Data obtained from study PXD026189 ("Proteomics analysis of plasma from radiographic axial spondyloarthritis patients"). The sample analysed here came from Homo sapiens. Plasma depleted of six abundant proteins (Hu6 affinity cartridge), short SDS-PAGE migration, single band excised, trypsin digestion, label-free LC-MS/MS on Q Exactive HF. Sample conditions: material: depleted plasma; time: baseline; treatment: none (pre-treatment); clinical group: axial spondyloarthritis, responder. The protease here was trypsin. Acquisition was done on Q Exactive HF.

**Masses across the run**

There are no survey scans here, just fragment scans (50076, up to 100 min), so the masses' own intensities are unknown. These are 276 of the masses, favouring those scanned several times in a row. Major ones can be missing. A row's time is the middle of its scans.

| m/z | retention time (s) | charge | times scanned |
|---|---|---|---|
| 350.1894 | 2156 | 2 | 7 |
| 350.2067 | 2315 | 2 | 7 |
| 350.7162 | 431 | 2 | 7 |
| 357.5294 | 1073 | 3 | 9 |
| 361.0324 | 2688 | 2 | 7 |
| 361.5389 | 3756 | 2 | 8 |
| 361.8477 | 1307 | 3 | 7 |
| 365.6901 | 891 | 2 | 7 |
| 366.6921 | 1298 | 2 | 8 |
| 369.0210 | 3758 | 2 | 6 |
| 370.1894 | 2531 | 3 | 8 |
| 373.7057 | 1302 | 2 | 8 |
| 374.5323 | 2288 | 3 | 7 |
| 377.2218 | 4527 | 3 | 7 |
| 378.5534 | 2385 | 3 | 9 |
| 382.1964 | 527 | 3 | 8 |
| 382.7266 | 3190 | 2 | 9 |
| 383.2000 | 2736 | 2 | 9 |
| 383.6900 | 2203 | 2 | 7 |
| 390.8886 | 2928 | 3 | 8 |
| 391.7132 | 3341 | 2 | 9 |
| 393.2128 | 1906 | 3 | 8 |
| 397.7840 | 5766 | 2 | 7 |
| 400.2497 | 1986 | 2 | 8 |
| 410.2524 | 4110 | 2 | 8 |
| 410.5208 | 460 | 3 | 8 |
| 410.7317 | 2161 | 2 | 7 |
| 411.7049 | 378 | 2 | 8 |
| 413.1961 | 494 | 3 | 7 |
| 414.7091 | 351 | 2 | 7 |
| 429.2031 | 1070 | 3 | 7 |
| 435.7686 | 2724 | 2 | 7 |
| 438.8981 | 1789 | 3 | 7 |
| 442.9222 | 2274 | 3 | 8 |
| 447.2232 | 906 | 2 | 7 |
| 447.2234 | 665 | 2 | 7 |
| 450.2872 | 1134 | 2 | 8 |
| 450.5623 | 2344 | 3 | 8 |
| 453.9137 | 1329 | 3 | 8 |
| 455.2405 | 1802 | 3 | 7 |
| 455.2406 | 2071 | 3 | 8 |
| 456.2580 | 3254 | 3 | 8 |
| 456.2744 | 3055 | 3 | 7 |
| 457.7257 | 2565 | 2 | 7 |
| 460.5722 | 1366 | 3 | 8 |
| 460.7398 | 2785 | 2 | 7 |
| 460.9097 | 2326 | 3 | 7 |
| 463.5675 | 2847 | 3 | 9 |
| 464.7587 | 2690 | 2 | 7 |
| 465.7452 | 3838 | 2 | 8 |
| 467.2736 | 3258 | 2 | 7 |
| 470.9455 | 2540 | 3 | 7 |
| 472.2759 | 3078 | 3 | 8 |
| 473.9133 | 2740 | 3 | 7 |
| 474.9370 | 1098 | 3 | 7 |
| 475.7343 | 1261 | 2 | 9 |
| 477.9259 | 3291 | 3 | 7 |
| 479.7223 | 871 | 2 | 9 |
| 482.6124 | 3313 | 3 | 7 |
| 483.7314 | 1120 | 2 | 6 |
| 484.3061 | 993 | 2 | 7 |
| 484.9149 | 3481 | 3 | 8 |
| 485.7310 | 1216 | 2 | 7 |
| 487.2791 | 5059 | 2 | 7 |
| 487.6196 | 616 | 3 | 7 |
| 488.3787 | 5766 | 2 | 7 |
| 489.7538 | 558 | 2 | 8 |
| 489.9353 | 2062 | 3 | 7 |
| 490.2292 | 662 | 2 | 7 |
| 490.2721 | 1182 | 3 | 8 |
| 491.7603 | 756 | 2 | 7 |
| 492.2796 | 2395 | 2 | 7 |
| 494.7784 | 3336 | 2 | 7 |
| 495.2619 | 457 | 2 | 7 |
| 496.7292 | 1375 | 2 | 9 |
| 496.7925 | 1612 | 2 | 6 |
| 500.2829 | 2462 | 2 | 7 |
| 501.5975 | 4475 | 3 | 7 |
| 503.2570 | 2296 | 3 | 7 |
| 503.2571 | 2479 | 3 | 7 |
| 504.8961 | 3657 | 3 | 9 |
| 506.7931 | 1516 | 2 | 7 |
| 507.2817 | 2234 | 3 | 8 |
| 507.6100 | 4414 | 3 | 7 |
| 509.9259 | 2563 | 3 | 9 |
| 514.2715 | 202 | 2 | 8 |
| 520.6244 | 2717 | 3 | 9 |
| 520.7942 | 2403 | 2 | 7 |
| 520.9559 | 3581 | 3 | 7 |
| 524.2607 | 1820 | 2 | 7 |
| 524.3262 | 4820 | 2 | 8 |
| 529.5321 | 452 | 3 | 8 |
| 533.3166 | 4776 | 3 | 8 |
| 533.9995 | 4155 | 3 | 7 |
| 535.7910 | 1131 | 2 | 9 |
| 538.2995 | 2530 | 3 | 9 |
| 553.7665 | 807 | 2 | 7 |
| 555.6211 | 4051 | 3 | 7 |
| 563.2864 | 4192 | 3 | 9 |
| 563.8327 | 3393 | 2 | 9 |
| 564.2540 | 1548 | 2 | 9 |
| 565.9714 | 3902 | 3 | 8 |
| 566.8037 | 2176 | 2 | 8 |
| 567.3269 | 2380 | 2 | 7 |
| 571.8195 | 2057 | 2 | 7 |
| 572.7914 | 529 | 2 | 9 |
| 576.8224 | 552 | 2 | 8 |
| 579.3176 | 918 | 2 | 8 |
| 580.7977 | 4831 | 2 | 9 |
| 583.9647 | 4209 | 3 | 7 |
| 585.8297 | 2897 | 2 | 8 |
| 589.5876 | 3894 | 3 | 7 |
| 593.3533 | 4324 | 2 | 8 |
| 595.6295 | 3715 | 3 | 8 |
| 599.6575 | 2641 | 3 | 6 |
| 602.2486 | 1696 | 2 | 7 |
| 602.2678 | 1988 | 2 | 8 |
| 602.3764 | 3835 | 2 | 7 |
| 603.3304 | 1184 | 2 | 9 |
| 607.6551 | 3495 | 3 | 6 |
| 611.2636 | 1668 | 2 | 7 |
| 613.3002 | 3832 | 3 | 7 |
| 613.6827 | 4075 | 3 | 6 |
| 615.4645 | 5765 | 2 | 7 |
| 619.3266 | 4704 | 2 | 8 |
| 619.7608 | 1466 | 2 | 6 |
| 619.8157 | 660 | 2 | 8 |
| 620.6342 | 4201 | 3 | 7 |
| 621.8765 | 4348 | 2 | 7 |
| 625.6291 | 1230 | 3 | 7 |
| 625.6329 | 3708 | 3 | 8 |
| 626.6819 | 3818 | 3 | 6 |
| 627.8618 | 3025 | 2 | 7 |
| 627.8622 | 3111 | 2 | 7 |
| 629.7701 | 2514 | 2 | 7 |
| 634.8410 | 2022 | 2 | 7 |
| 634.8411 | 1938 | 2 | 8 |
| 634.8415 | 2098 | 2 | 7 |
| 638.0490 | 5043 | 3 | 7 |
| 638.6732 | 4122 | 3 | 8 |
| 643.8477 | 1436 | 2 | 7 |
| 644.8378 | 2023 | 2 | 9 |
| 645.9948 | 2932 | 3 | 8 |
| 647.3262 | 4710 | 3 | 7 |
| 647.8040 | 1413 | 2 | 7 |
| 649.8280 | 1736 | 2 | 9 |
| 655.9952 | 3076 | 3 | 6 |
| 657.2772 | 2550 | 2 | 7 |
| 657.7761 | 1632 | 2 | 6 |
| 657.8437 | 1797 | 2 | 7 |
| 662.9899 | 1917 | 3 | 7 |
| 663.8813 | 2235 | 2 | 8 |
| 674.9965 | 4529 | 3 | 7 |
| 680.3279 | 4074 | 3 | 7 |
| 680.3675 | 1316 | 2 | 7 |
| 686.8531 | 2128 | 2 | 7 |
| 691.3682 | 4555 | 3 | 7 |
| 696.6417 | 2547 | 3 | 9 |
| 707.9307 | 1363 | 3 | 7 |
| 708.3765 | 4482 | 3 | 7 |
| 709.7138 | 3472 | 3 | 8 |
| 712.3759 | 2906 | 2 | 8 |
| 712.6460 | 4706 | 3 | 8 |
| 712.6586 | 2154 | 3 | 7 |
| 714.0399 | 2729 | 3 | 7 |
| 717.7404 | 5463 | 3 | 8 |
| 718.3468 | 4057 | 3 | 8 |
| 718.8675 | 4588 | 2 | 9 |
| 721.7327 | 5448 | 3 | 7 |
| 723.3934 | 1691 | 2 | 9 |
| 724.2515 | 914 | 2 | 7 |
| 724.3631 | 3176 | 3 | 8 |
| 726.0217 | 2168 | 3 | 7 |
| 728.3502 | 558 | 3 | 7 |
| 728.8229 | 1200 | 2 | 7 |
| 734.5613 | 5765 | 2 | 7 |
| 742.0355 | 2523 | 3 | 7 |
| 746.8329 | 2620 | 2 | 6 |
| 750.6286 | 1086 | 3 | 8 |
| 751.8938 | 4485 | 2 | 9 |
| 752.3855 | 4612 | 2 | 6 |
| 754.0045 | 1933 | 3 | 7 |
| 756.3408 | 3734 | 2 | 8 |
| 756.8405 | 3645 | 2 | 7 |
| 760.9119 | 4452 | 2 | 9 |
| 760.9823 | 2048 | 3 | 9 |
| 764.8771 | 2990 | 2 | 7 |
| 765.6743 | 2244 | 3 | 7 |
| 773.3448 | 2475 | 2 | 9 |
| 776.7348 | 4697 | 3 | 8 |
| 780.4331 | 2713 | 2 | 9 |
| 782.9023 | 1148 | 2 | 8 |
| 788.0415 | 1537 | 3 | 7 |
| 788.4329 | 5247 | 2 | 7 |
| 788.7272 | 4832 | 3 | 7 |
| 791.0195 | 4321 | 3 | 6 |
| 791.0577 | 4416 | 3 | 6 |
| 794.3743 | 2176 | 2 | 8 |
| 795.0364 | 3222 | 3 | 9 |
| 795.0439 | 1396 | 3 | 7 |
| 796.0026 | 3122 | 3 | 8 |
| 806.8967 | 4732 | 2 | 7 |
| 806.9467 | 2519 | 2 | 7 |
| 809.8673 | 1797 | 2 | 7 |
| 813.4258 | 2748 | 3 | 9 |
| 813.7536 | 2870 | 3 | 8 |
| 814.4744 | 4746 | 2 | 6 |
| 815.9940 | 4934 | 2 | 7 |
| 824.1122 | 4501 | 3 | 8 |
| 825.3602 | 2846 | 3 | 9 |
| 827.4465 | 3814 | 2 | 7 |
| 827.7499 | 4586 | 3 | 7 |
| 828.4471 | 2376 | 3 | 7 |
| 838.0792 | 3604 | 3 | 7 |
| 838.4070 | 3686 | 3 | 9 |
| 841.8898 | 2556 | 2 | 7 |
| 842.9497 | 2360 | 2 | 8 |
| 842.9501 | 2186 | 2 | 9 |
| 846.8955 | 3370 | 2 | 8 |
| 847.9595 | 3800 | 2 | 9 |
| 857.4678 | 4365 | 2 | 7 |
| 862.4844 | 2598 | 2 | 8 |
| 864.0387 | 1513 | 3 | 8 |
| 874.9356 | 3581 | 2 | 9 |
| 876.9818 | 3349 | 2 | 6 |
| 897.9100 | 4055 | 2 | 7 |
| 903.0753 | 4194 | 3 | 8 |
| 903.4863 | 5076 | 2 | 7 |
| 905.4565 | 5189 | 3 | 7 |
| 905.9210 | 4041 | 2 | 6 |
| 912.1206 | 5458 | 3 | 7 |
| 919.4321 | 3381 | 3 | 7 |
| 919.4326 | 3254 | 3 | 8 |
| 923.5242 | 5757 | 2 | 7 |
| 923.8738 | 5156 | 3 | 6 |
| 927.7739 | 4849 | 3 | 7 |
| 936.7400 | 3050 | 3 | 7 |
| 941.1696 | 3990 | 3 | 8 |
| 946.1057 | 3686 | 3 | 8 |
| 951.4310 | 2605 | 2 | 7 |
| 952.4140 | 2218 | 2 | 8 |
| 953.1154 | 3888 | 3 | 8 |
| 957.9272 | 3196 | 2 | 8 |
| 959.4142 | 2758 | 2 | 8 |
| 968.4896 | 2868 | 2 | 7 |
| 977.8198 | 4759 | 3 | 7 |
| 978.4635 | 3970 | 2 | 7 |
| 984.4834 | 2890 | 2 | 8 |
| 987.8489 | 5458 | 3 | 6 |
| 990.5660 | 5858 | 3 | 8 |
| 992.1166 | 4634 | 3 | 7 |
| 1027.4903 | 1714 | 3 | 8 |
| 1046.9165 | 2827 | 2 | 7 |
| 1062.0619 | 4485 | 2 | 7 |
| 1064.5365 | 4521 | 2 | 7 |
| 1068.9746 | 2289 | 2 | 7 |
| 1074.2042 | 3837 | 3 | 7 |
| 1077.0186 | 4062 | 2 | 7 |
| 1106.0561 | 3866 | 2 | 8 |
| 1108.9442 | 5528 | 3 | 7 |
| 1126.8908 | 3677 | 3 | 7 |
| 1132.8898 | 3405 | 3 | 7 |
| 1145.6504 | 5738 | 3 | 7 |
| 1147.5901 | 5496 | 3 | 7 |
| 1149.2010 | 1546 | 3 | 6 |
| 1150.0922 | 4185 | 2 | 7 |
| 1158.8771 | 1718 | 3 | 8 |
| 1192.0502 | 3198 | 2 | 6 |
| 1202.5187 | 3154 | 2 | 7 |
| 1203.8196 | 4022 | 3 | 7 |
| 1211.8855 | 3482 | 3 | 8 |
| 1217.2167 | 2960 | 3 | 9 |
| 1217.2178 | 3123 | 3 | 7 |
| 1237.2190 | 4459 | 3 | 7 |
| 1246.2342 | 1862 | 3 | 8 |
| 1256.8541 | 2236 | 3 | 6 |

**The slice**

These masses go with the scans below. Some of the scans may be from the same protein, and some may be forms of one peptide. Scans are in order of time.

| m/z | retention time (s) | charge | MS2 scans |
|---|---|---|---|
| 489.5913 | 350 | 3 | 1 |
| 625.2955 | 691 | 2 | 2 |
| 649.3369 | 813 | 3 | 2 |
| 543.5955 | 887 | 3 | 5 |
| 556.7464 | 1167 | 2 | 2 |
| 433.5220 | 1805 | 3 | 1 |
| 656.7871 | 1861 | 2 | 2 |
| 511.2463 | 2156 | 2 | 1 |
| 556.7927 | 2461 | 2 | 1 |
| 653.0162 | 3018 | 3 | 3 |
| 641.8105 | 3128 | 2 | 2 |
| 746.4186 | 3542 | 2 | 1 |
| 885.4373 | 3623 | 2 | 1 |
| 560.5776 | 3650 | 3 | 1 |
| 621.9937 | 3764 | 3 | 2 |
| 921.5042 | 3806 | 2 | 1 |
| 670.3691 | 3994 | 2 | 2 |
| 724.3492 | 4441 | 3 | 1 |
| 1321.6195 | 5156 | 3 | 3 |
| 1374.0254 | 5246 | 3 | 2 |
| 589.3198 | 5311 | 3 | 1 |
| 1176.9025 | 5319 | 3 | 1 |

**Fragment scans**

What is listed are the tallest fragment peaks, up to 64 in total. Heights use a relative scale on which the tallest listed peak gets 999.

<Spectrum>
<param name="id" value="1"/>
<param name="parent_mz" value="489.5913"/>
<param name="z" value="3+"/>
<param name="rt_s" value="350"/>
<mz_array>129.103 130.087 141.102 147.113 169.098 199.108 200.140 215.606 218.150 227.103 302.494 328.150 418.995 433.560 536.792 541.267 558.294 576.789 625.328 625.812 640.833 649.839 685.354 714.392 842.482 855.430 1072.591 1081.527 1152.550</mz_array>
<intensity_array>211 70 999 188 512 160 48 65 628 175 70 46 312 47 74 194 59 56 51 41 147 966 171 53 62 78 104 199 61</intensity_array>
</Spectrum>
Potential peptides: {"PAPETEKRPQDAK": "confident"}
Source protein: Complement C3 (C3, P01024)
Labelled peaks: 147.113 is y1 | 218.150 is y2 | 558.294 is y5 | 714.392 is y6 | 842.482 is y7 | 536.792 is y9(2+) | 649.839 is y11(2+) | 433.560 is y11(3+) | 685.354 is y12(2+) | 169.098 is b2 | 129.103 is y1-H2O | 130.087 is y1-NH3 | 200.140 is y2-H2O | 541.267 is y5-NH3 | 640.833 is y11-H2O(2+) | 141.102 is a2 | 199.108 is int(PE-CO) | 227.103 is int(PE) | 328.150 is int(PET)

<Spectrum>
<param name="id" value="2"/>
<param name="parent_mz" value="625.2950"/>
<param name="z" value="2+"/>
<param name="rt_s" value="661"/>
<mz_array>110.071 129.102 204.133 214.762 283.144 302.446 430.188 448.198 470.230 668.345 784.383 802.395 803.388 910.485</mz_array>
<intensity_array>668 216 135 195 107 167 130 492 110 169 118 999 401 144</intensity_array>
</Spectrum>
Potential peptides: {"FYHPEKEDGK": "probable"}
Source protein: Complement C3 (C3, P01024)
Labelled peaks: 204.133 is y2 | 470.230 is y8(2+) | 448.198 is b3 | 802.395 is b6 | 129.102 is y1-H2O | 430.188 is b3-H2O | 784.383 is b6-H2O | 283.144 is a2 | 110.071 is H immonium

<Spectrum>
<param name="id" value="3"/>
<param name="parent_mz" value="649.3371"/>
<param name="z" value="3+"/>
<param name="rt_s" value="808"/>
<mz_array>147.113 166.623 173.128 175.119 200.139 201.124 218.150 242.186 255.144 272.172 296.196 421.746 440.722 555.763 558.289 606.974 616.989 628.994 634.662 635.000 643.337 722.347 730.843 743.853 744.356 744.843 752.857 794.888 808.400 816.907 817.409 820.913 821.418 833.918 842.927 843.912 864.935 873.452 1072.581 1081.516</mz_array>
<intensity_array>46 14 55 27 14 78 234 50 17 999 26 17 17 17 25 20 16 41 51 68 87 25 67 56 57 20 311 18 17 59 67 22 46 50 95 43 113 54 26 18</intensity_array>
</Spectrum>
Relative to scan 1, the neutral mass is about 479.24 Da heavier. The peaks in common include scan 1's y1, y2 and y5.
Potential peptides: {"VTIKPAPETEKRPQDAK with a calcium ion in place of two protons (+37.947 Da) (unlocalised)": "probable"}
Source protein: Complement C3 (C3, P01024)
Labelled peaks: 147.113 is y1 | 218.150 is y2 | 558.289 is y5 | 421.746 is y7(2+) | 1072.581 is y9 | 752.857 is y13(2+) | 816.907 is y14(2+) | 873.452 is y15(2+) | 201.124 is b2 | 864.935 is b15(2+) | 200.139 is y2-H2O | 743.853 is y13-H2O(2+) | 808.400 is y14-NH3(2+) | 296.196 is b3-H2O | 173.128 is a2 | 643.337 is precursor-H2O(3+) | 242.186 is int(IK) | 744.356 is y13-H2O(2+) 13C | 817.409 is y14(2+) 13C

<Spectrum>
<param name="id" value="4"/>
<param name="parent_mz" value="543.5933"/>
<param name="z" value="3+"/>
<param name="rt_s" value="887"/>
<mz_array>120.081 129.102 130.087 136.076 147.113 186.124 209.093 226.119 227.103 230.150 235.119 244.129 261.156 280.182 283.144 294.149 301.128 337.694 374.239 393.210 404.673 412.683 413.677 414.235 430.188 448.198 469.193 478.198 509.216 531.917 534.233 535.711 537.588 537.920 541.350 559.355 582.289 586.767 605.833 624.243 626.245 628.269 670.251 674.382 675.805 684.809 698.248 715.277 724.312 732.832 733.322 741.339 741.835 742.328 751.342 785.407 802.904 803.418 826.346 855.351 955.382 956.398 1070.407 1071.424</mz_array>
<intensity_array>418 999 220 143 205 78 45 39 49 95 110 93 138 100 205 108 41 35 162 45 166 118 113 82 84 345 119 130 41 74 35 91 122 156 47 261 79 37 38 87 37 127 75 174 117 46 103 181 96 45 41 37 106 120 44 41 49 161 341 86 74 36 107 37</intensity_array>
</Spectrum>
Potential peptides: {"FYHPEKEDGKLNK + an aluminium ion in place of three protons (+23.958 Da) (site open)": "probable"}
Source protein: Complement C3 (C3, P01024)
Labelled peaks: 147.113 is y1 | 261.156 is y2 | 374.239 is y3 | 559.355 is y5 | 280.182 is y5(2+) | 674.382 is y6 | 337.694 is y6(2+) | 803.418 is y7 | 448.198 is b3 | 698.248 is b5 | 826.346 is b6 | 413.677 is b6(2+) | 955.382 is b7 | 478.198 is b7(2+) | 1070.407 is b8 | 535.711 is b8(2+) | 628.269 is b10(2+) | 684.809 is b11(2+) | 741.835 is b12(2+) | 129.102 is y1-H2O | 130.087 is y1-NH3 | 244.129 is y2-NH3 | 785.407 is y7-H2O | 393.210 is y7-H2O(2+) | 582.289 is y10-H2O(2+) | 430.188 is b3-H2O | 404.673 is b6-H2O(2+) | 469.193 is b7-H2O(2+) | 675.805 is b11-H2O(2+) | 732.832 is b12-H2O(2+) | 733.322 is b12-NH3(2+) | 283.144 is a2 | 670.251 is a5 | 537.588 is precursor-H2O(3+) | 537.920 is precursor-NH3(3+) | 186.124 is int(GK) | 235.119 is int(HP) | 301.128 is int(YH) | 414.235 is int(DGKL) | 120.081 is F immonium | 136.076 is Y immonium

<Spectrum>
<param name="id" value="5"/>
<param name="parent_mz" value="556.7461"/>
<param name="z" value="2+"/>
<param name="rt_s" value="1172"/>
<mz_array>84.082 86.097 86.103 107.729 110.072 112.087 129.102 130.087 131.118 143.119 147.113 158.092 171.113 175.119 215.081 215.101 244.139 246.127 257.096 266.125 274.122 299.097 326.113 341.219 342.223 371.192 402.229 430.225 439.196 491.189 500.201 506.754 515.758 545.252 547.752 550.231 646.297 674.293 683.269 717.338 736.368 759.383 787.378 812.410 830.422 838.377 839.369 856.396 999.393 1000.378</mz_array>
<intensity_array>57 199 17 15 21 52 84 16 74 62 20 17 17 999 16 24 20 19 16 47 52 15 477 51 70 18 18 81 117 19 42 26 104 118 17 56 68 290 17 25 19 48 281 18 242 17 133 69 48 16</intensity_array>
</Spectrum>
Potential peptides: {"LC[Carbamidomethyl]RDELC[Trioxidation]R": "probable"}
Source protein: Complement C3 (C3, P01024)
Labelled peaks: 175.119 is y1 | 326.113 is y2 | 439.196 is y3 | 683.269 is y5 | 839.369 is y6 | 999.393 is y7 | 500.201 is y7(2+) | 274.122 is b2 | 430.225 is b3 | 545.252 is b4 | 674.293 is b5 | 787.378 is b6 | 158.092 is y1-NH3 | 550.231 is y4-H2O | 246.127 is a2 | 402.229 is a3 | 646.297 is a5 | 759.383 is a6 | 86.097 is L/I immonium | 112.087 is R-NH3 immonium

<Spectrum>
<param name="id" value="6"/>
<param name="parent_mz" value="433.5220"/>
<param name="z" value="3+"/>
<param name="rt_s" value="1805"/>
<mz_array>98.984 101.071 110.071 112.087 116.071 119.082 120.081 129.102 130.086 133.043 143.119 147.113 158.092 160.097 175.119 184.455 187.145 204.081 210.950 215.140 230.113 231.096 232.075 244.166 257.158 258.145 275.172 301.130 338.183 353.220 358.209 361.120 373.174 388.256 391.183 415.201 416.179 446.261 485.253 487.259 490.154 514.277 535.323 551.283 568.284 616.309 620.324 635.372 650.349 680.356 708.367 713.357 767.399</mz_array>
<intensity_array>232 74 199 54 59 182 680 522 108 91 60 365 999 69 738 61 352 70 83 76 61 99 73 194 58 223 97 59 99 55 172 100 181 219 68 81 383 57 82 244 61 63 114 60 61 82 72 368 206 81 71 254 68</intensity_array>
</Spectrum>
Potential peptides: {"C[Carbamidomethyl]AEENC[Carbamidomethyl]FIQK": "confident"}
Source protein: Complement C3 (C3, P01024)
Labelled peaks: 147.113 is y1 | 275.172 is y2 | 388.256 is y3 | 535.323 is y4 | 232.075 is b2 | 361.120 is b3 | 129.102 is y1-H2O | 130.086 is y1-NH3 | 257.158 is y2-H2O | 258.145 is y2-NH3 | 133.043 is a1 | 204.081 is a2 | 101.071 is Q immonium | 120.081 is F immonium
Likely co-fragmented peptide: HSIFTPETNPR (3+, m/z 433.55): 175.119 is y1 | 338.183 is b3 | 485.253 is b4 | 487.259 is y4 | 616.309 is y5 | 713.357 is y6

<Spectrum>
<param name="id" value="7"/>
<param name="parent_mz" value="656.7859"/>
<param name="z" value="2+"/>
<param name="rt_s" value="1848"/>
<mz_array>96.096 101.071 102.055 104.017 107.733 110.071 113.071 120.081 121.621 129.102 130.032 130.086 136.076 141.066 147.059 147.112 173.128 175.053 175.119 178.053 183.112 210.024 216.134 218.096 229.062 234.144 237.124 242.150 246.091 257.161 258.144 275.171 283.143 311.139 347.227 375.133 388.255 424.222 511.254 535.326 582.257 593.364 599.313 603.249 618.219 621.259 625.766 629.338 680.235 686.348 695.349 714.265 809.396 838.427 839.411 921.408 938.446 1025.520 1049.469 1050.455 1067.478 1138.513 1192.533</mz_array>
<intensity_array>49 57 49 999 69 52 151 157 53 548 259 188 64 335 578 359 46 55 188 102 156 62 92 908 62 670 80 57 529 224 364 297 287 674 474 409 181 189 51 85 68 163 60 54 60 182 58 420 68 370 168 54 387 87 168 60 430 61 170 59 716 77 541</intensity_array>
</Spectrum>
Relative to scan 6, the neutral mass is about 14.01 Da heavier. The peaks in common include scan 6's y1, y2, y3 and y4. Shifted by that mass: that scan's b2 to 246.091, b3 to 375.133.
Potential peptides: {"C[Propionamide]AEENC[Carbamidomethyl]FIQK": "probable"}
Source protein: Complement C3 (C3, P01024)
Labelled peaks: 147.112 is y1 | 275.171 is y2 | 388.255 is y3 | 535.326 is y4 | 695.349 is y5 | 809.396 is y6 | 938.446 is y7 | 1067.478 is y8 | 1138.513 is y9 | 246.091 is b2 | 375.133 is b3 | 618.219 is b5 | 129.102 is y1-H2O | 130.086 is y1-NH3 | 257.161 is y2-H2O | 258.144 is y2-NH3 | 921.408 is y7-NH3 | 1049.469 is y8-H2O | 1050.455 is y8-NH3 | 147.059 is a1 | 218.096 is a2 | 242.150 is int(IQ) | 101.071 is Q immonium | 102.055 is E immonium | 120.081 is F immonium

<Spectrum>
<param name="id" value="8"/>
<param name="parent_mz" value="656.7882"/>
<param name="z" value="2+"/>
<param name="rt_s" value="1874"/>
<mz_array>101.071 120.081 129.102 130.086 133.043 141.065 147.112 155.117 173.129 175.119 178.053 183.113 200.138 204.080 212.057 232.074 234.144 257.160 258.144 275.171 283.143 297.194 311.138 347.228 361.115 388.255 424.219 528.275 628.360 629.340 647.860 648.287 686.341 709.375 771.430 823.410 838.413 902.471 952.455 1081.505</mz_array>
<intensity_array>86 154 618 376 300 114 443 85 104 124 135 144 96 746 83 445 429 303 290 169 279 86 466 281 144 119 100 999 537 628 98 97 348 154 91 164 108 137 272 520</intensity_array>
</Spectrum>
Same precursor as scan 7 and at about the same time. A modification may sit on another residue here, which would move the fragments between the two sites. Recurring here: scan 7's y1, y2 and y3.
Potential peptides: {"C[Carbamidomethyl]AEENC[Propionamide]FIQK": "likely"}
Source protein: Complement C3 (C3, P01024), if the peptide is right
Labelled peaks: 147.112 is y1 | 275.171 is y2 | 388.255 is y3 | 709.375 is y5 | 823.410 is y6 | 952.455 is y7 | 1081.505 is y8 | 232.074 is b2 | 361.115 is b3 | 129.102 is y1-H2O | 130.086 is y1-NH3 | 257.160 is y2-H2O | 258.144 is y2-NH3 | 133.043 is a1 | 204.080 is a2 | 101.071 is Q immonium | 120.081 is F immonium

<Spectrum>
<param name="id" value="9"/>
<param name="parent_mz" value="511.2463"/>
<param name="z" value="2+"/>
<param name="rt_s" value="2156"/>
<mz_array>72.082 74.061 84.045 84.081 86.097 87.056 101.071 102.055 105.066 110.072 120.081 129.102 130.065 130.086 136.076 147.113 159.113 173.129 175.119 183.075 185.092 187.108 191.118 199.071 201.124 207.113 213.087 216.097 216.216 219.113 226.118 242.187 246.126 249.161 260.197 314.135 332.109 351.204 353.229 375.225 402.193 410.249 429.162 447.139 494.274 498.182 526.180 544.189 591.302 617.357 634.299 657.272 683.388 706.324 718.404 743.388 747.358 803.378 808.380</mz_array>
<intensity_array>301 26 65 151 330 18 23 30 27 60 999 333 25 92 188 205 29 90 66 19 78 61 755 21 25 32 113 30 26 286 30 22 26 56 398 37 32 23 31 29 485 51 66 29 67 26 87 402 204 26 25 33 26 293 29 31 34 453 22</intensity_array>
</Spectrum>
Potential peptides: {"FAPDTDDLK": "confident"}
Source protein: Complement C3 (C3, P01024)
Labelled peaks: 147.113 is y1 | 260.197 is y2 | 375.225 is y3 | 591.302 is y5 | 706.324 is y6 | 803.378 is y7 | 402.193 is y7(2+) | 219.113 is b2 | 129.102 is y1-H2O | 130.086 is y1-NH3 | 242.187 is y2-H2O | 191.118 is a2 | 185.092 is int(PD-CO) | 213.087 is int(PD) | 314.135 is int(PDT) | 332.109 is int(DTD) | 429.162 is int(PDTD) | 447.139 is int(DTDD) | 544.189 is int(PDTDD) | 657.272 is int(PDTDDL) | 74.061 is T immonium | 84.081 is K-NH3 immonium | 86.097 is L/I immonium | 120.081 is F immonium

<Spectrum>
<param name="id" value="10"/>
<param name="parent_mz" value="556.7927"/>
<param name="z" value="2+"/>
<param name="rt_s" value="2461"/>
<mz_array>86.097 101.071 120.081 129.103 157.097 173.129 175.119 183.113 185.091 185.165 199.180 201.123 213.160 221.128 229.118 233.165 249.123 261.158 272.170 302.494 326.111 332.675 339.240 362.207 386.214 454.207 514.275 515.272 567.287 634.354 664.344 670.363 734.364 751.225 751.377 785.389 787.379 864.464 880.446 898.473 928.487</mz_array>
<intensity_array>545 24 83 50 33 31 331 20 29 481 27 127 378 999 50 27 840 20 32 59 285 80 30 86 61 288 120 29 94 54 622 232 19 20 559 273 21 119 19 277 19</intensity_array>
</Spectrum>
Potential peptides: {"TFISPIKC[Trioxidation]R": "probable"}
Source protein: Complement C3 (C3, P01024)
Labelled peaks: 175.119 is y1 | 326.111 is y2 | 454.207 is y3 | 567.287 is y4 | 664.344 is y5 | 332.675 is y5(2+) | 751.377 is y6 | 864.464 is y7 | 249.123 is b2 | 362.207 is b3 | 221.128 is a2 | 157.097 is int(SP-CO) | 173.129 is int(IS-CO) | 183.113 is int(IS-H2O) | 185.091 is int(SP) | 201.123 is int(IS) | 233.165 is int(FI-CO) | 261.158 is int(FI) | 339.240 is int(PIK) | 86.097 is L/I immonium | 120.081 is F immonium

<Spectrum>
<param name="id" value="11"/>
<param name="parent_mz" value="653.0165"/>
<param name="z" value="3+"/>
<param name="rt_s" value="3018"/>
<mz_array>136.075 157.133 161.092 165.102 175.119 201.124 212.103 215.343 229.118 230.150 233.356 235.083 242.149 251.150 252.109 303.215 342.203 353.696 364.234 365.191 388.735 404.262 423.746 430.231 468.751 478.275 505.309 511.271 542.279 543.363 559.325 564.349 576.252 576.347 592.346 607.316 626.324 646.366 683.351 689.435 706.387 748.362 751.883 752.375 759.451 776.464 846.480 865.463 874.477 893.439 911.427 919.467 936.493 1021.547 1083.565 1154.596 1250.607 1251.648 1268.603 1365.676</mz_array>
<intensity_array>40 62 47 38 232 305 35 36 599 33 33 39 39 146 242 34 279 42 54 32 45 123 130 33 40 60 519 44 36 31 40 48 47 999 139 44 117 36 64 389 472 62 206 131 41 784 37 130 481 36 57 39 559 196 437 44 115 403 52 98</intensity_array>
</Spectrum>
Potential peptides: {"VELLHNPAFC[Carbamidomethyl]SLATTKR": "confident"}
Source protein: Complement C3 (C3, P01024)
Labelled peaks: 175.119 is y1 | 303.215 is y2 | 404.262 is y3 | 505.309 is y4 | 576.347 is y5 | 689.435 is y6 | 776.464 is y7 | 388.735 is y7(2+) | 936.493 is y8 | 468.751 is y8(2+) | 1083.565 is y9 | 542.279 is y9(2+) | 1154.596 is y10 | 1251.648 is y11 | 626.324 is y11(2+) | 683.351 is y12(2+) | 751.883 is y13(2+) | 229.118 is b2 | 342.203 is b3 | 592.346 is b5 | 706.387 is b6 | 353.696 is b6(2+) | 874.477 is b8 | 1021.547 is b9 | 511.271 is b9(2+) | 1268.603 is b11 | 559.325 is y5-NH3 | 919.467 is y8-NH3 | 1250.607 is b11-H2O | 201.124 is a2 | 564.349 is a5 | 846.480 is a8 | 212.103 is int(NP) | 230.150 is int(TK) | 251.150 is int(LH) | 252.109 is int(HN) | 364.234 is int(LLH) | 365.191 is int(LHN) | 478.275 is int(LLHN)

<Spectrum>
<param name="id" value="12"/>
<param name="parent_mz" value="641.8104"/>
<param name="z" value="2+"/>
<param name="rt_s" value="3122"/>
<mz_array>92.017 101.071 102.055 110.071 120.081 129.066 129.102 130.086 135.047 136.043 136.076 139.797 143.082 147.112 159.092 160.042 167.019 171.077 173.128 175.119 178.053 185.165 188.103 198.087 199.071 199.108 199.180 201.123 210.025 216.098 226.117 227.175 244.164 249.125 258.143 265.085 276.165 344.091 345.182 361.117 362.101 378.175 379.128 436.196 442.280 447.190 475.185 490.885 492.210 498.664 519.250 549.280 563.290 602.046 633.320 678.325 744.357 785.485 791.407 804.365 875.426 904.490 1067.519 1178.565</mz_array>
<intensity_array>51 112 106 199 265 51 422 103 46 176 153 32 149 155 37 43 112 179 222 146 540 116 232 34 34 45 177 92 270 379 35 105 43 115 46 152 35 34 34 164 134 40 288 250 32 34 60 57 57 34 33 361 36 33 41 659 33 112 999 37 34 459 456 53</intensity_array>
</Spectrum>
Potential peptides: {"NTM[Dioxidation]ILEIC[Carbamidomethyl]TR": "probable"}
Source protein: Complement C3 (C3, P01024)
Labelled peaks: 175.119 is y1 | 276.165 is y2 | 436.196 is y3 | 549.280 is y4 | 678.325 is y5 | 791.407 is y6 | 904.490 is y7 | 1067.519 is y8 | 216.098 is b2 | 379.128 is b3 | 492.210 is b4 | 198.087 is b2-H2O | 199.071 is b2-NH3 | 361.117 is b3-H2O | 362.101 is b3-NH3 | 475.185 is b4-NH3 | 188.103 is a2 | 199.180 is int(IL-CO) | 227.175 is int(IL) | 265.085 is int(TM[Dioxidation]) | 519.250 is int(M[Dioxidation]ILE) | 102.055 is E immonium

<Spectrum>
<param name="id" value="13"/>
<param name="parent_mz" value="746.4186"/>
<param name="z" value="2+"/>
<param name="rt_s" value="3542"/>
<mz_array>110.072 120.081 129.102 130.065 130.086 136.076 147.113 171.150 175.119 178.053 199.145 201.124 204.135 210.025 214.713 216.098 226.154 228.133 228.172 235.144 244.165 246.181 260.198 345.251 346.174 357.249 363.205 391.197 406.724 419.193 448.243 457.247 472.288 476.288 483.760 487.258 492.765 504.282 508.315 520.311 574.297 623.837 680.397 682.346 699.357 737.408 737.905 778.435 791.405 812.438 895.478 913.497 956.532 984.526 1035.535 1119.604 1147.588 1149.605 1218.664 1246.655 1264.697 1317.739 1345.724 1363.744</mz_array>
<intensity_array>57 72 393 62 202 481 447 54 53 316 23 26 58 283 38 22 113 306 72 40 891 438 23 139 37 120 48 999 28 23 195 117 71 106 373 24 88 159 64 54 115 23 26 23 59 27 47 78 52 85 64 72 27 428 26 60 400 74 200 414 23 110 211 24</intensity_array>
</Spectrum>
Potential peptides: {"RAPSTWLTAYVVK": "confident"}
Source protein: Complement C3 (C3, P01024)
Labelled peaks: 147.113 is y1 | 246.181 is y2 | 345.251 is y3 | 508.315 is y4 | 680.397 is y6 | 1264.697 is y11 | 699.357 is b6 | 812.438 is b7 | 406.724 is b7(2+) | 913.497 is b8 | 457.247 is b8(2+) | 984.526 is b9 | 492.765 is b9(2+) | 1147.588 is b10 | 574.297 is b10(2+) | 1246.655 is b11 | 623.837 is b11(2+) | 1345.724 is b12 | 129.102 is y1-H2O | 130.086 is y1-NH3 | 228.172 is y2-H2O | 895.478 is b8-H2O | 448.243 is b8-H2O(2+) | 483.760 is b9-H2O(2+) | 956.532 is a9 | 1218.664 is a11 | 1317.739 is a12 | 737.408 is precursor-H2O(2+) | 737.905 is precursor-NH3(2+) | 171.150 is int(VV-CO) | 199.145 is int(VV) | 136.076 is Y immonium

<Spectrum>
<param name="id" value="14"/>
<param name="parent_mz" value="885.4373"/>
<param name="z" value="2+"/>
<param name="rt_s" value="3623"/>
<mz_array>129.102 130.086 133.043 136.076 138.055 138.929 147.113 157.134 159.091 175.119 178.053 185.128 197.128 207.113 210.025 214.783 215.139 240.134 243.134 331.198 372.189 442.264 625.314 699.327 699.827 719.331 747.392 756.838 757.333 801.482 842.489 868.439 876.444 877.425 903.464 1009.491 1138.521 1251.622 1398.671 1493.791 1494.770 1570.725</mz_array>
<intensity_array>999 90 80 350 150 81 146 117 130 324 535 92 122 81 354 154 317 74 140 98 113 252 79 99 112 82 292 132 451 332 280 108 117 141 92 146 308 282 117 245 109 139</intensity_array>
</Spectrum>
Potential peptides: {"KAGDFLEANYMNLQR": "probable"}
Source protein: Complement C3 (C3, P01024)
Labelled peaks: 175.119 is y1 | 1009.491 is y8 | 1138.521 is y9 | 1251.622 is y10 | 1398.671 is y11 | 1570.725 is y13 | 372.189 is b4 | 240.134 is b3-NH3 | 876.444 is precursor-H2O(2+) | 136.076 is Y immonium

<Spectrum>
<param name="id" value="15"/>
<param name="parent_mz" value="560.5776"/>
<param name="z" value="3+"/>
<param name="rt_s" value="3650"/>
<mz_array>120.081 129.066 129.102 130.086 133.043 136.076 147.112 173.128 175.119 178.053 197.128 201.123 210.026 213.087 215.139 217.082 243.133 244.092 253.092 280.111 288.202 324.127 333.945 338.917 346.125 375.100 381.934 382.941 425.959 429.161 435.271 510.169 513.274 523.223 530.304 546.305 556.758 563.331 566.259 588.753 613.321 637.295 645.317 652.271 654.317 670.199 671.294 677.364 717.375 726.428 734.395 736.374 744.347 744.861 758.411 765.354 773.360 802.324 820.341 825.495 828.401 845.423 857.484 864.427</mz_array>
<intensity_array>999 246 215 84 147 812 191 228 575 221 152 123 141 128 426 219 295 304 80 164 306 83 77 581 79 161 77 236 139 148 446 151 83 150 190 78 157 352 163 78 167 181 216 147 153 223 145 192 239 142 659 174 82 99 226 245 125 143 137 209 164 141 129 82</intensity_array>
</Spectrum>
Potential peptides: {"AGDFLEANYMNLQR with a potassium ion in place of a proton (+37.956 Da); the site is not settled": "unlikely"}
Source protein: Complement C3 (C3, P01024), if the peptide is right
Labelled peaks: 175.119 is y1 | 530.304 is y4 | 588.753 is y9(2+) | 129.066 is b2 | 244.092 is b3 | 513.274 is y4-NH3 | 120.081 is F immonium | 136.076 is Y immonium

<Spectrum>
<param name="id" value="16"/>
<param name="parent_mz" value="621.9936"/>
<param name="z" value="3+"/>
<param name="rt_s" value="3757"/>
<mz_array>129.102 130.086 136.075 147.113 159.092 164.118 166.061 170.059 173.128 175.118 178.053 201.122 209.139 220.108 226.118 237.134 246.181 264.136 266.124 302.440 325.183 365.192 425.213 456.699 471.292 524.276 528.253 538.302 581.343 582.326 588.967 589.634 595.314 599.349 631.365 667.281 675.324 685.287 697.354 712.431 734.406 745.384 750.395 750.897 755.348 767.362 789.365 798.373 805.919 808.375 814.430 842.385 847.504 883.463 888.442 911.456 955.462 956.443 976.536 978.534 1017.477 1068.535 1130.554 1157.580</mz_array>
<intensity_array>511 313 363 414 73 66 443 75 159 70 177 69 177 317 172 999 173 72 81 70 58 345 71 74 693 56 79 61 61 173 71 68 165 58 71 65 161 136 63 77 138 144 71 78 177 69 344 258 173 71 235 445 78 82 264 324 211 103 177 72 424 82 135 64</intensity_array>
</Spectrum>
Potential peptides: unassigned

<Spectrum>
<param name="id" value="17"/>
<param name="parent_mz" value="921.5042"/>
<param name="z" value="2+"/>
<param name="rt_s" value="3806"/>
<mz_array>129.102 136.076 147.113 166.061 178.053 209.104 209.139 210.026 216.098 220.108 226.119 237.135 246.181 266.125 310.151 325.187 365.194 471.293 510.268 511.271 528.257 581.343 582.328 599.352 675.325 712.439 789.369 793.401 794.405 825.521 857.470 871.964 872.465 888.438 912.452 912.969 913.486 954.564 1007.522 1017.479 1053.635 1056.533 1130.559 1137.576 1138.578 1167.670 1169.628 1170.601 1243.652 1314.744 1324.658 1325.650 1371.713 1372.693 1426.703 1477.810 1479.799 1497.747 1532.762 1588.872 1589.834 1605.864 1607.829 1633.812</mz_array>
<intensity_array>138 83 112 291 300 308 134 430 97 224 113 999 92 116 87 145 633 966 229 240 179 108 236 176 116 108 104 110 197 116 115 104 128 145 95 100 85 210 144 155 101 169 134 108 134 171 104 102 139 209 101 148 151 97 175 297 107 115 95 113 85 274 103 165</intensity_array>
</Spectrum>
Potential peptides: {"VHQYFNVELIQPGAVK": "probable"}
Source protein: Complement C3 (C3, P01024)
Labelled peaks: 147.113 is y1 | 246.181 is y2 | 471.293 is y5 | 599.352 is y6 | 712.439 is y7 | 825.521 is y8 | 954.564 is y9 | 1053.635 is y10 | 1167.670 is y11 | 1314.744 is y12 | 1477.810 is y13 | 1605.864 is y14 | 871.964 is y15(2+) | 237.135 is b2 | 365.194 is b3 | 528.257 is b4 | 675.325 is b5 | 789.369 is b6 | 888.438 is b7 | 1017.479 is b8 | 1130.559 is b9 | 1243.652 is b10 | 1371.713 is b11 | 129.102 is y1-H2O | 582.328 is y6-NH3 | 209.139 is a2 | 226.119 is int(QP) | 266.125 is int(HQ) | 325.187 is int(PGAV) | 136.076 is Y immonium | 872.465 is y15(2+) 13C

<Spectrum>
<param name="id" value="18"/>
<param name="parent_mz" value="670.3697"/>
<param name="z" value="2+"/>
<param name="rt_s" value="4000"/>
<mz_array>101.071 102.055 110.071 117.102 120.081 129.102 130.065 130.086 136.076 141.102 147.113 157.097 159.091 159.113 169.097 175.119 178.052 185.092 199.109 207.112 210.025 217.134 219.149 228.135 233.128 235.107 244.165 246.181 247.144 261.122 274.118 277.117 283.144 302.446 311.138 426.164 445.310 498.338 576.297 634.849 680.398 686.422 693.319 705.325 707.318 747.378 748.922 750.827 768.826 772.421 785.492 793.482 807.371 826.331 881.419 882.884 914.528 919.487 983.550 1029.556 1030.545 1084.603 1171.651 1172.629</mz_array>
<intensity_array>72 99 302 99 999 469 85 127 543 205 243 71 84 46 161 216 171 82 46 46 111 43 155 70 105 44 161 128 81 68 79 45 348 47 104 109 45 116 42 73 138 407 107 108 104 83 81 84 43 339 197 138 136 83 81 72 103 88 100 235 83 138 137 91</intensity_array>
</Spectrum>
Relative to scan 13, this peptide measures about 152.10 Da lighter. Shared peaks include that scan's y1, y2 and y6.
Potential peptides: {"APSTW[Trp->Kynurenin]LTAYVVK": "probable"}
Source protein: Complement C3 (C3, P01024)
Labelled peaks: 147.113 is y1 | 246.181 is y2 | 680.398 is y6 | 793.482 is y7 | 983.550 is y8 | 1084.603 is y9 | 634.849 is y11(2+) | 169.097 is b2 | 129.102 is y1-H2O | 130.086 is y1-NH3 | 141.102 is a2 | 228.135 is a3 | 136.076 is Y immonium | 159.091 is W immonium

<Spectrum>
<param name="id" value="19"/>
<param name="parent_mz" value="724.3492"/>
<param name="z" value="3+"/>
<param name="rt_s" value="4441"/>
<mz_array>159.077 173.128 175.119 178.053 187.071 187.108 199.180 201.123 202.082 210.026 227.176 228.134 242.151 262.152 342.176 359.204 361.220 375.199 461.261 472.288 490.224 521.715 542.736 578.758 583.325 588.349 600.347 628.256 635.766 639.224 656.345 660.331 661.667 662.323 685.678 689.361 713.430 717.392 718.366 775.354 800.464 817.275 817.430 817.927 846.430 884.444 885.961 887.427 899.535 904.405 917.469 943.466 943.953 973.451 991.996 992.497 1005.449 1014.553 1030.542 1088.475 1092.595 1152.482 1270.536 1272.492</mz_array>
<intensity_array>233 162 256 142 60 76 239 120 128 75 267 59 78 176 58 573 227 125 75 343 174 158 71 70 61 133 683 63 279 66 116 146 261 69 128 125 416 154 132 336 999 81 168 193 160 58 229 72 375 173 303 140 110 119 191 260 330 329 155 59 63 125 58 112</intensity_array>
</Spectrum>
Potential peptides: {"DAPDHQELNLDVSLQLPSR + an aluminium ion in place of three protons (+23.958 Da) (site open)": "probable"}
Source protein: Complement C3 (C3, P01024)
Labelled peaks: 175.119 is y1 | 262.152 is y2 | 359.204 is y3 | 472.288 is y4 | 600.347 is y5 | 713.430 is y6 | 800.464 is y7 | 899.535 is y8 | 1014.553 is y9 | 662.323 is y17(3+) | 187.071 is b2 | 817.275 is b7 | 342.176 is y3-NH3 | 228.134 is y4-NH3(2+) | 583.325 is y5-NH3 | 159.077 is a2 | 173.128 is int(SL-CO) | 187.108 is int(VS) | 201.123 is int(SL) | 242.151 is int(LQ)

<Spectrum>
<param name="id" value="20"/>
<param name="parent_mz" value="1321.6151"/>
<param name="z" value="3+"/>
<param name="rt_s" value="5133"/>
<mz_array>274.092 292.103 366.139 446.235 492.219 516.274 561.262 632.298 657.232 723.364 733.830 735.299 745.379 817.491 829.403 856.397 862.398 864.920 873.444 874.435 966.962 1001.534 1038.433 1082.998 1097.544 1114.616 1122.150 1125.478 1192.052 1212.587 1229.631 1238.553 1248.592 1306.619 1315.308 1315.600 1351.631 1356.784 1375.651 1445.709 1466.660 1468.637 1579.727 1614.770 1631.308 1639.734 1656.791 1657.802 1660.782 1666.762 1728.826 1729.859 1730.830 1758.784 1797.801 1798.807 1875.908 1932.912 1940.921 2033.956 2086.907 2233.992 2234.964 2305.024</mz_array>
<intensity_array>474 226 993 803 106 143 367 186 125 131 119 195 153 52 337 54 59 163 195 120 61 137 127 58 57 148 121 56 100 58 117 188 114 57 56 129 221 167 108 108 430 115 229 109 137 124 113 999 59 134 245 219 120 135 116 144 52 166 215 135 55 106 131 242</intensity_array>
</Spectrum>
Potential peptides: {"YRGDQDATMSILDISMMTGFAPDTDDLKQLAN[Deamidated]GVDR at M+1": "probable"}
Source protein: Complement C3 (C3, P01024)
Labelled peaks: 446.235 is y4 | 561.262 is y5 | 632.298 is y6 | 745.379 is y7 | 873.444 is y8 | 1001.534 is y9 | 1114.616 is y10 | 1229.631 is y11 | 1445.709 is y13 | 723.364 is y13(2+) | 1657.802 is y15 | 829.403 is y15(2+) | 1728.826 is y16 | 864.920 is y16(2+) | 1875.908 is y17 | 1932.912 is y18 | 966.962 is y18(2+) | 2033.956 is y19 | 1082.998 is y20(2+) | 1192.052 is y22(2+) | 1248.592 is y23(2+) | 492.219 is b4 | 735.299 is b6 | 1038.433 is b9 | 1125.478 is b10 | 1238.553 is b11 | 1351.631 is b12 | 1466.660 is b13 | 733.830 is b13(2+) | 1579.727 is b14 | 1666.762 is b15 | 1797.801 is b16 | 2086.907 is b19 | 2233.992 is b20 | 2305.024 is b21 | 1758.784 is b32(2+) | 856.397 is y16-NH3(2+) | 1656.791 is b30-H2O(2+) | 1315.600 is precursor-NH3(3+) | 1798.807 is b16 13C

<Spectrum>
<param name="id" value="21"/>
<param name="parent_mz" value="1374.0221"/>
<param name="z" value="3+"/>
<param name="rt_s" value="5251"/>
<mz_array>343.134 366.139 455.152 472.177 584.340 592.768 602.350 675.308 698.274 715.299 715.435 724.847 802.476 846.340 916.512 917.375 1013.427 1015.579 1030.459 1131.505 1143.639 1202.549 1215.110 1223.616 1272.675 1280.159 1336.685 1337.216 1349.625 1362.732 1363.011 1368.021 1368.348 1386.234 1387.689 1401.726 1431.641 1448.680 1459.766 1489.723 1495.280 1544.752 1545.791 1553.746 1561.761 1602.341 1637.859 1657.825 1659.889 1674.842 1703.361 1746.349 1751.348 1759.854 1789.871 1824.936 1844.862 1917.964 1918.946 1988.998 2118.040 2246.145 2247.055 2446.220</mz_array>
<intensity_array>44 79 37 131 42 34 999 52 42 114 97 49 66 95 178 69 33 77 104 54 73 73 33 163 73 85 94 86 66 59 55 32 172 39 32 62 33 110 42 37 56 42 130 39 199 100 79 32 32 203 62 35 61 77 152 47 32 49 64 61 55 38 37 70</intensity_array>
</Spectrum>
Potential peptides: {"NNNEKDMALTAFVLISLQEAKDIC[Carbamidomethyl]EEQVNSLPGSITK": "confident"}
Source protein: Complement C3 (C3, P01024)
Labelled peaks: 602.350 is y6 | 715.435 is y7 | 802.476 is y8 | 916.512 is y9 | 1015.579 is y10 | 1143.639 is y11 | 1272.675 is y12 | 1401.726 is y13 | 1789.871 is y16 | 1917.964 is y17 | 1988.998 is y18 | 2118.040 is y19 | 1336.685 is y24(2+) | 1386.234 is y25(2+) | 1459.766 is y26(2+) | 1495.280 is y27(2+) | 1545.791 is y28(2+) | 1602.341 is y29(2+) | 1637.859 is y30(2+) | 1703.361 is y31(2+) | 1824.936 is y33(2+) | 343.134 is b3 | 472.177 is b4 | 715.299 is b6 | 846.340 is b7 | 917.375 is b8 | 1030.459 is b9 | 1131.505 is b10 | 1202.549 is b11 | 1349.625 is b12 | 675.308 is b12(2+) | 1448.680 is b13 | 724.847 is b13(2+) | 1561.761 is b14 | 1674.842 is b15 | 2446.220 is b22 | 1223.616 is b22(2+) | 1280.159 is b23(2+) | 1759.854 is b31(2+) | 584.340 is y6-H2O | 455.152 is b4-NH3 | 698.274 is b6-NH3 | 1013.427 is b9-NH3 | 592.768 is b11-H2O(2+) | 1431.641 is b13-NH3 | 1544.752 is b14-NH3 | 1657.825 is b15-NH3 | 1215.110 is b22-NH3(2+) | 1751.348 is b31-NH3(2+) | 1368.021 is precursor-H2O(3+) | 1368.348 is precursor-NH3(3+)

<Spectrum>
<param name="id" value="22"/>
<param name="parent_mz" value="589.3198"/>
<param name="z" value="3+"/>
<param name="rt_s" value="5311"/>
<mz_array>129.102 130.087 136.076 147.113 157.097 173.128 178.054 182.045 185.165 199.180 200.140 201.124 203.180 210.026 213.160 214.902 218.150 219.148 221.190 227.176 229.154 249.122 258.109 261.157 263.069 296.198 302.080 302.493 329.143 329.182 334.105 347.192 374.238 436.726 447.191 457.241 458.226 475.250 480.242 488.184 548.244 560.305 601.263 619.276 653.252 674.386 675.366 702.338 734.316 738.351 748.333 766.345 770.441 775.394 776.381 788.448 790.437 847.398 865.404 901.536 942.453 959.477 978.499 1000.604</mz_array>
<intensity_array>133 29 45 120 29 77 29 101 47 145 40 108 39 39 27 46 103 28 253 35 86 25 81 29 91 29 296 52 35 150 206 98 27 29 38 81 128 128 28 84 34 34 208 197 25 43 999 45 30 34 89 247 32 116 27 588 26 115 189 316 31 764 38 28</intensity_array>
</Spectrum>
Potential peptides: {"DM[Oxidation]ALTAFVLISLQEAK": "confident"}
Source protein: Complement C3 (C3, P01024)
Labelled peaks: 147.113 is y1 | 218.150 is y2 | 347.192 is y3 | 475.250 is y4 | 675.366 is y6 | 788.448 is y7 | 901.536 is y8 | 1000.604 is y9 | 263.069 is b2 | 334.105 is b3 | 447.191 is b4 | 548.244 is b5 | 619.276 is b6 | 766.345 is b7 | 865.404 is b8 | 978.499 is b9 | 129.102 is y1-H2O | 130.087 is y1-NH3 | 200.140 is y2-H2O | 201.124 is y2-NH3 | 329.182 is y3-H2O | 457.241 is y4-H2O | 458.226 is y4-NH3 | 770.441 is y7-H2O | 601.263 is b6-H2O | 748.333 is b7-H2O | 847.398 is b8-H2O | 738.351 is a7 | 185.165 is int(VL-CO) | 199.180 is int(LI-CO) | 213.160 is int(VL) | 227.176 is int(LI) | 258.109 is int(QE) | 329.143 is int(QEA)

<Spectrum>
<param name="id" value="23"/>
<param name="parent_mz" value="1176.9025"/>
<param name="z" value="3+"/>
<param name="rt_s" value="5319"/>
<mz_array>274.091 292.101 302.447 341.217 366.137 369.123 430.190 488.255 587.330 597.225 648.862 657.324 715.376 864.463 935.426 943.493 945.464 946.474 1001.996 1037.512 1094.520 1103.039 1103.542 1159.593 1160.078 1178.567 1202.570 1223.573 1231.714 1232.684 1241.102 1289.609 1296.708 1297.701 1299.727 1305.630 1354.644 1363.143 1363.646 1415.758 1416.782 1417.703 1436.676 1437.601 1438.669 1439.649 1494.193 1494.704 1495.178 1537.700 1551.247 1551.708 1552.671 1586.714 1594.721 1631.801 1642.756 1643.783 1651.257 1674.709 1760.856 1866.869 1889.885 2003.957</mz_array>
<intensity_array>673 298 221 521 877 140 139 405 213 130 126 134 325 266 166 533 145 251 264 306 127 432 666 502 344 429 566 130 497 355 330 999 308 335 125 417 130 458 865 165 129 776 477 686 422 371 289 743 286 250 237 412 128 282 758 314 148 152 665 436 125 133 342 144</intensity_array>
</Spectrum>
Potential peptides: {"VQLSNDFDEYIMAIEQ[Deamidated]TIKSGSDEVQVGQQR": "confident"}
Source protein: Complement C3 (C3, P01024)
Labelled peaks: 488.255 is y4 | 587.330 is y5 | 715.376 is y6 | 943.493 is y8 | 1202.570 is y11 | 1289.609 is y12 | 1417.703 is y13 | 1631.801 is y15 | 1760.856 is y16 | 1889.885 is y17 | 945.464 is y17(2+) | 1001.996 is y18(2+) | 1037.512 is y19(2+) | 1103.039 is y20(2+) | 1159.593 is y21(2+) | 1241.102 is y22(2+) | 1305.630 is y23(2+) | 1363.143 is y24(2+) | 1436.676 is y25(2+) | 1494.193 is y26(2+) | 1551.247 is y27(2+) | 1594.721 is y28(2+) | 1651.257 is y29(2+) | 341.217 is b3 | 657.324 is b6 | 1094.520 is y20-NH3(2+) | 1354.644 is y24-NH3(2+) | 1642.756 is y29-NH3(2+) | 1437.601 is b12-H2O | 430.190 is int(LSND) | 1103.542 is y20(2+) 13C | 1363.646 is y24(2+) 13C | 1494.704 is y26(2+) 13C

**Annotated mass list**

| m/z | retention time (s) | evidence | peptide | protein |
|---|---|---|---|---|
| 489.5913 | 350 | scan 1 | PAPETEKRPQDAK | C3 |
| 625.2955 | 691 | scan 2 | FYHPEKEDGK | C3 |
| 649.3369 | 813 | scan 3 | VTIKPAPETEKRPQDAK with a calcium ion in place of two protons (+37.947 Da) (unlocalised) | C3 |
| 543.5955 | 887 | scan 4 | FYHPEKEDGKLNK with an aluminium ion in place of three protons (+23.958 Da); the site is not settled | C3 |
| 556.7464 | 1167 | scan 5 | LC[Carbamidomethyl]RDELC[Trioxidation]R | C3 |
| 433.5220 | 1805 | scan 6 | C[Carbamidomethyl]AEENC[Carbamidomethyl]FIQK | C3 |
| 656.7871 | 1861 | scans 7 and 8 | C[Propionamide]AEENC[Carbamidomethyl]FIQK | C3 |
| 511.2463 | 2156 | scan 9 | FAPDTDDLK | C3 |
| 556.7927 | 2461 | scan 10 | TFISPIKC[Trioxidation]R | C3 |
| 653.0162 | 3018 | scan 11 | VELLHNPAFC[Carbamidomethyl]SLATTKR | C3 |
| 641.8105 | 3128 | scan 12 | NTM[Dioxidation]ILEIC[Carbamidomethyl]TR | C3 |
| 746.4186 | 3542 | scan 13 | RAPSTWLTAYVVK | C3 |
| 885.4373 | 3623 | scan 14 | KAGDFLEANYMNLQR | C3 |
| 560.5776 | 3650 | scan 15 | AGDFLEANYMNLQR with a potassium ion in place of a proton (+37.956 Da) (unlocalised) (only a guess) | C3, if the peptide is right |
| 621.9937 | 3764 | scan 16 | unassigned | - |
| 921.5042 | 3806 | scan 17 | VHQYFNVELIQPGAVK | C3 |
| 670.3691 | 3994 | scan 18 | APSTW[Trp->Kynurenin]LTAYVVK | C3 |
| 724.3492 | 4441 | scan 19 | DAPDHQELNLDVSLQLPSR and an aluminium ion in place of three protons (+23.958 Da), position not fixed by the fragments | C3 |
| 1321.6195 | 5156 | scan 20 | YRGDQDATMSILDISMMTGFAPDTDDLKQLAN[Deamidated]GVDR at M+1 | C3 |
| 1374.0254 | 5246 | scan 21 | NNNEKDMALTAFVLISLQEAKDIC[Carbamidomethyl]EEQVNSLPGSITK | C3 |
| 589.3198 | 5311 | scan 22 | DM[Oxidation]ALTAFVLISLQEAK | C3 |
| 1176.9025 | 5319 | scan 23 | VQLSNDFDEYIMAIEQ[Deamidated]TIKSGSDEVQVGQQR | C3 |

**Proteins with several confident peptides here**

- Scans 1, 2, 3, 4, 5, 6, 7, 9, 10, 11, 12, 13, 14, 17, 18, 19, 20, 21, 22 and 23: 19 peptides of Complement C3 (C3, P01024). These scans cover residues 864-880, 1072-1084, 1135-1185, 1285-1303, 1365-1427, 1463-1478, 1492-1522 and 1552-1591 of its 1663 residues. Scans 8 and 15 may belong here too.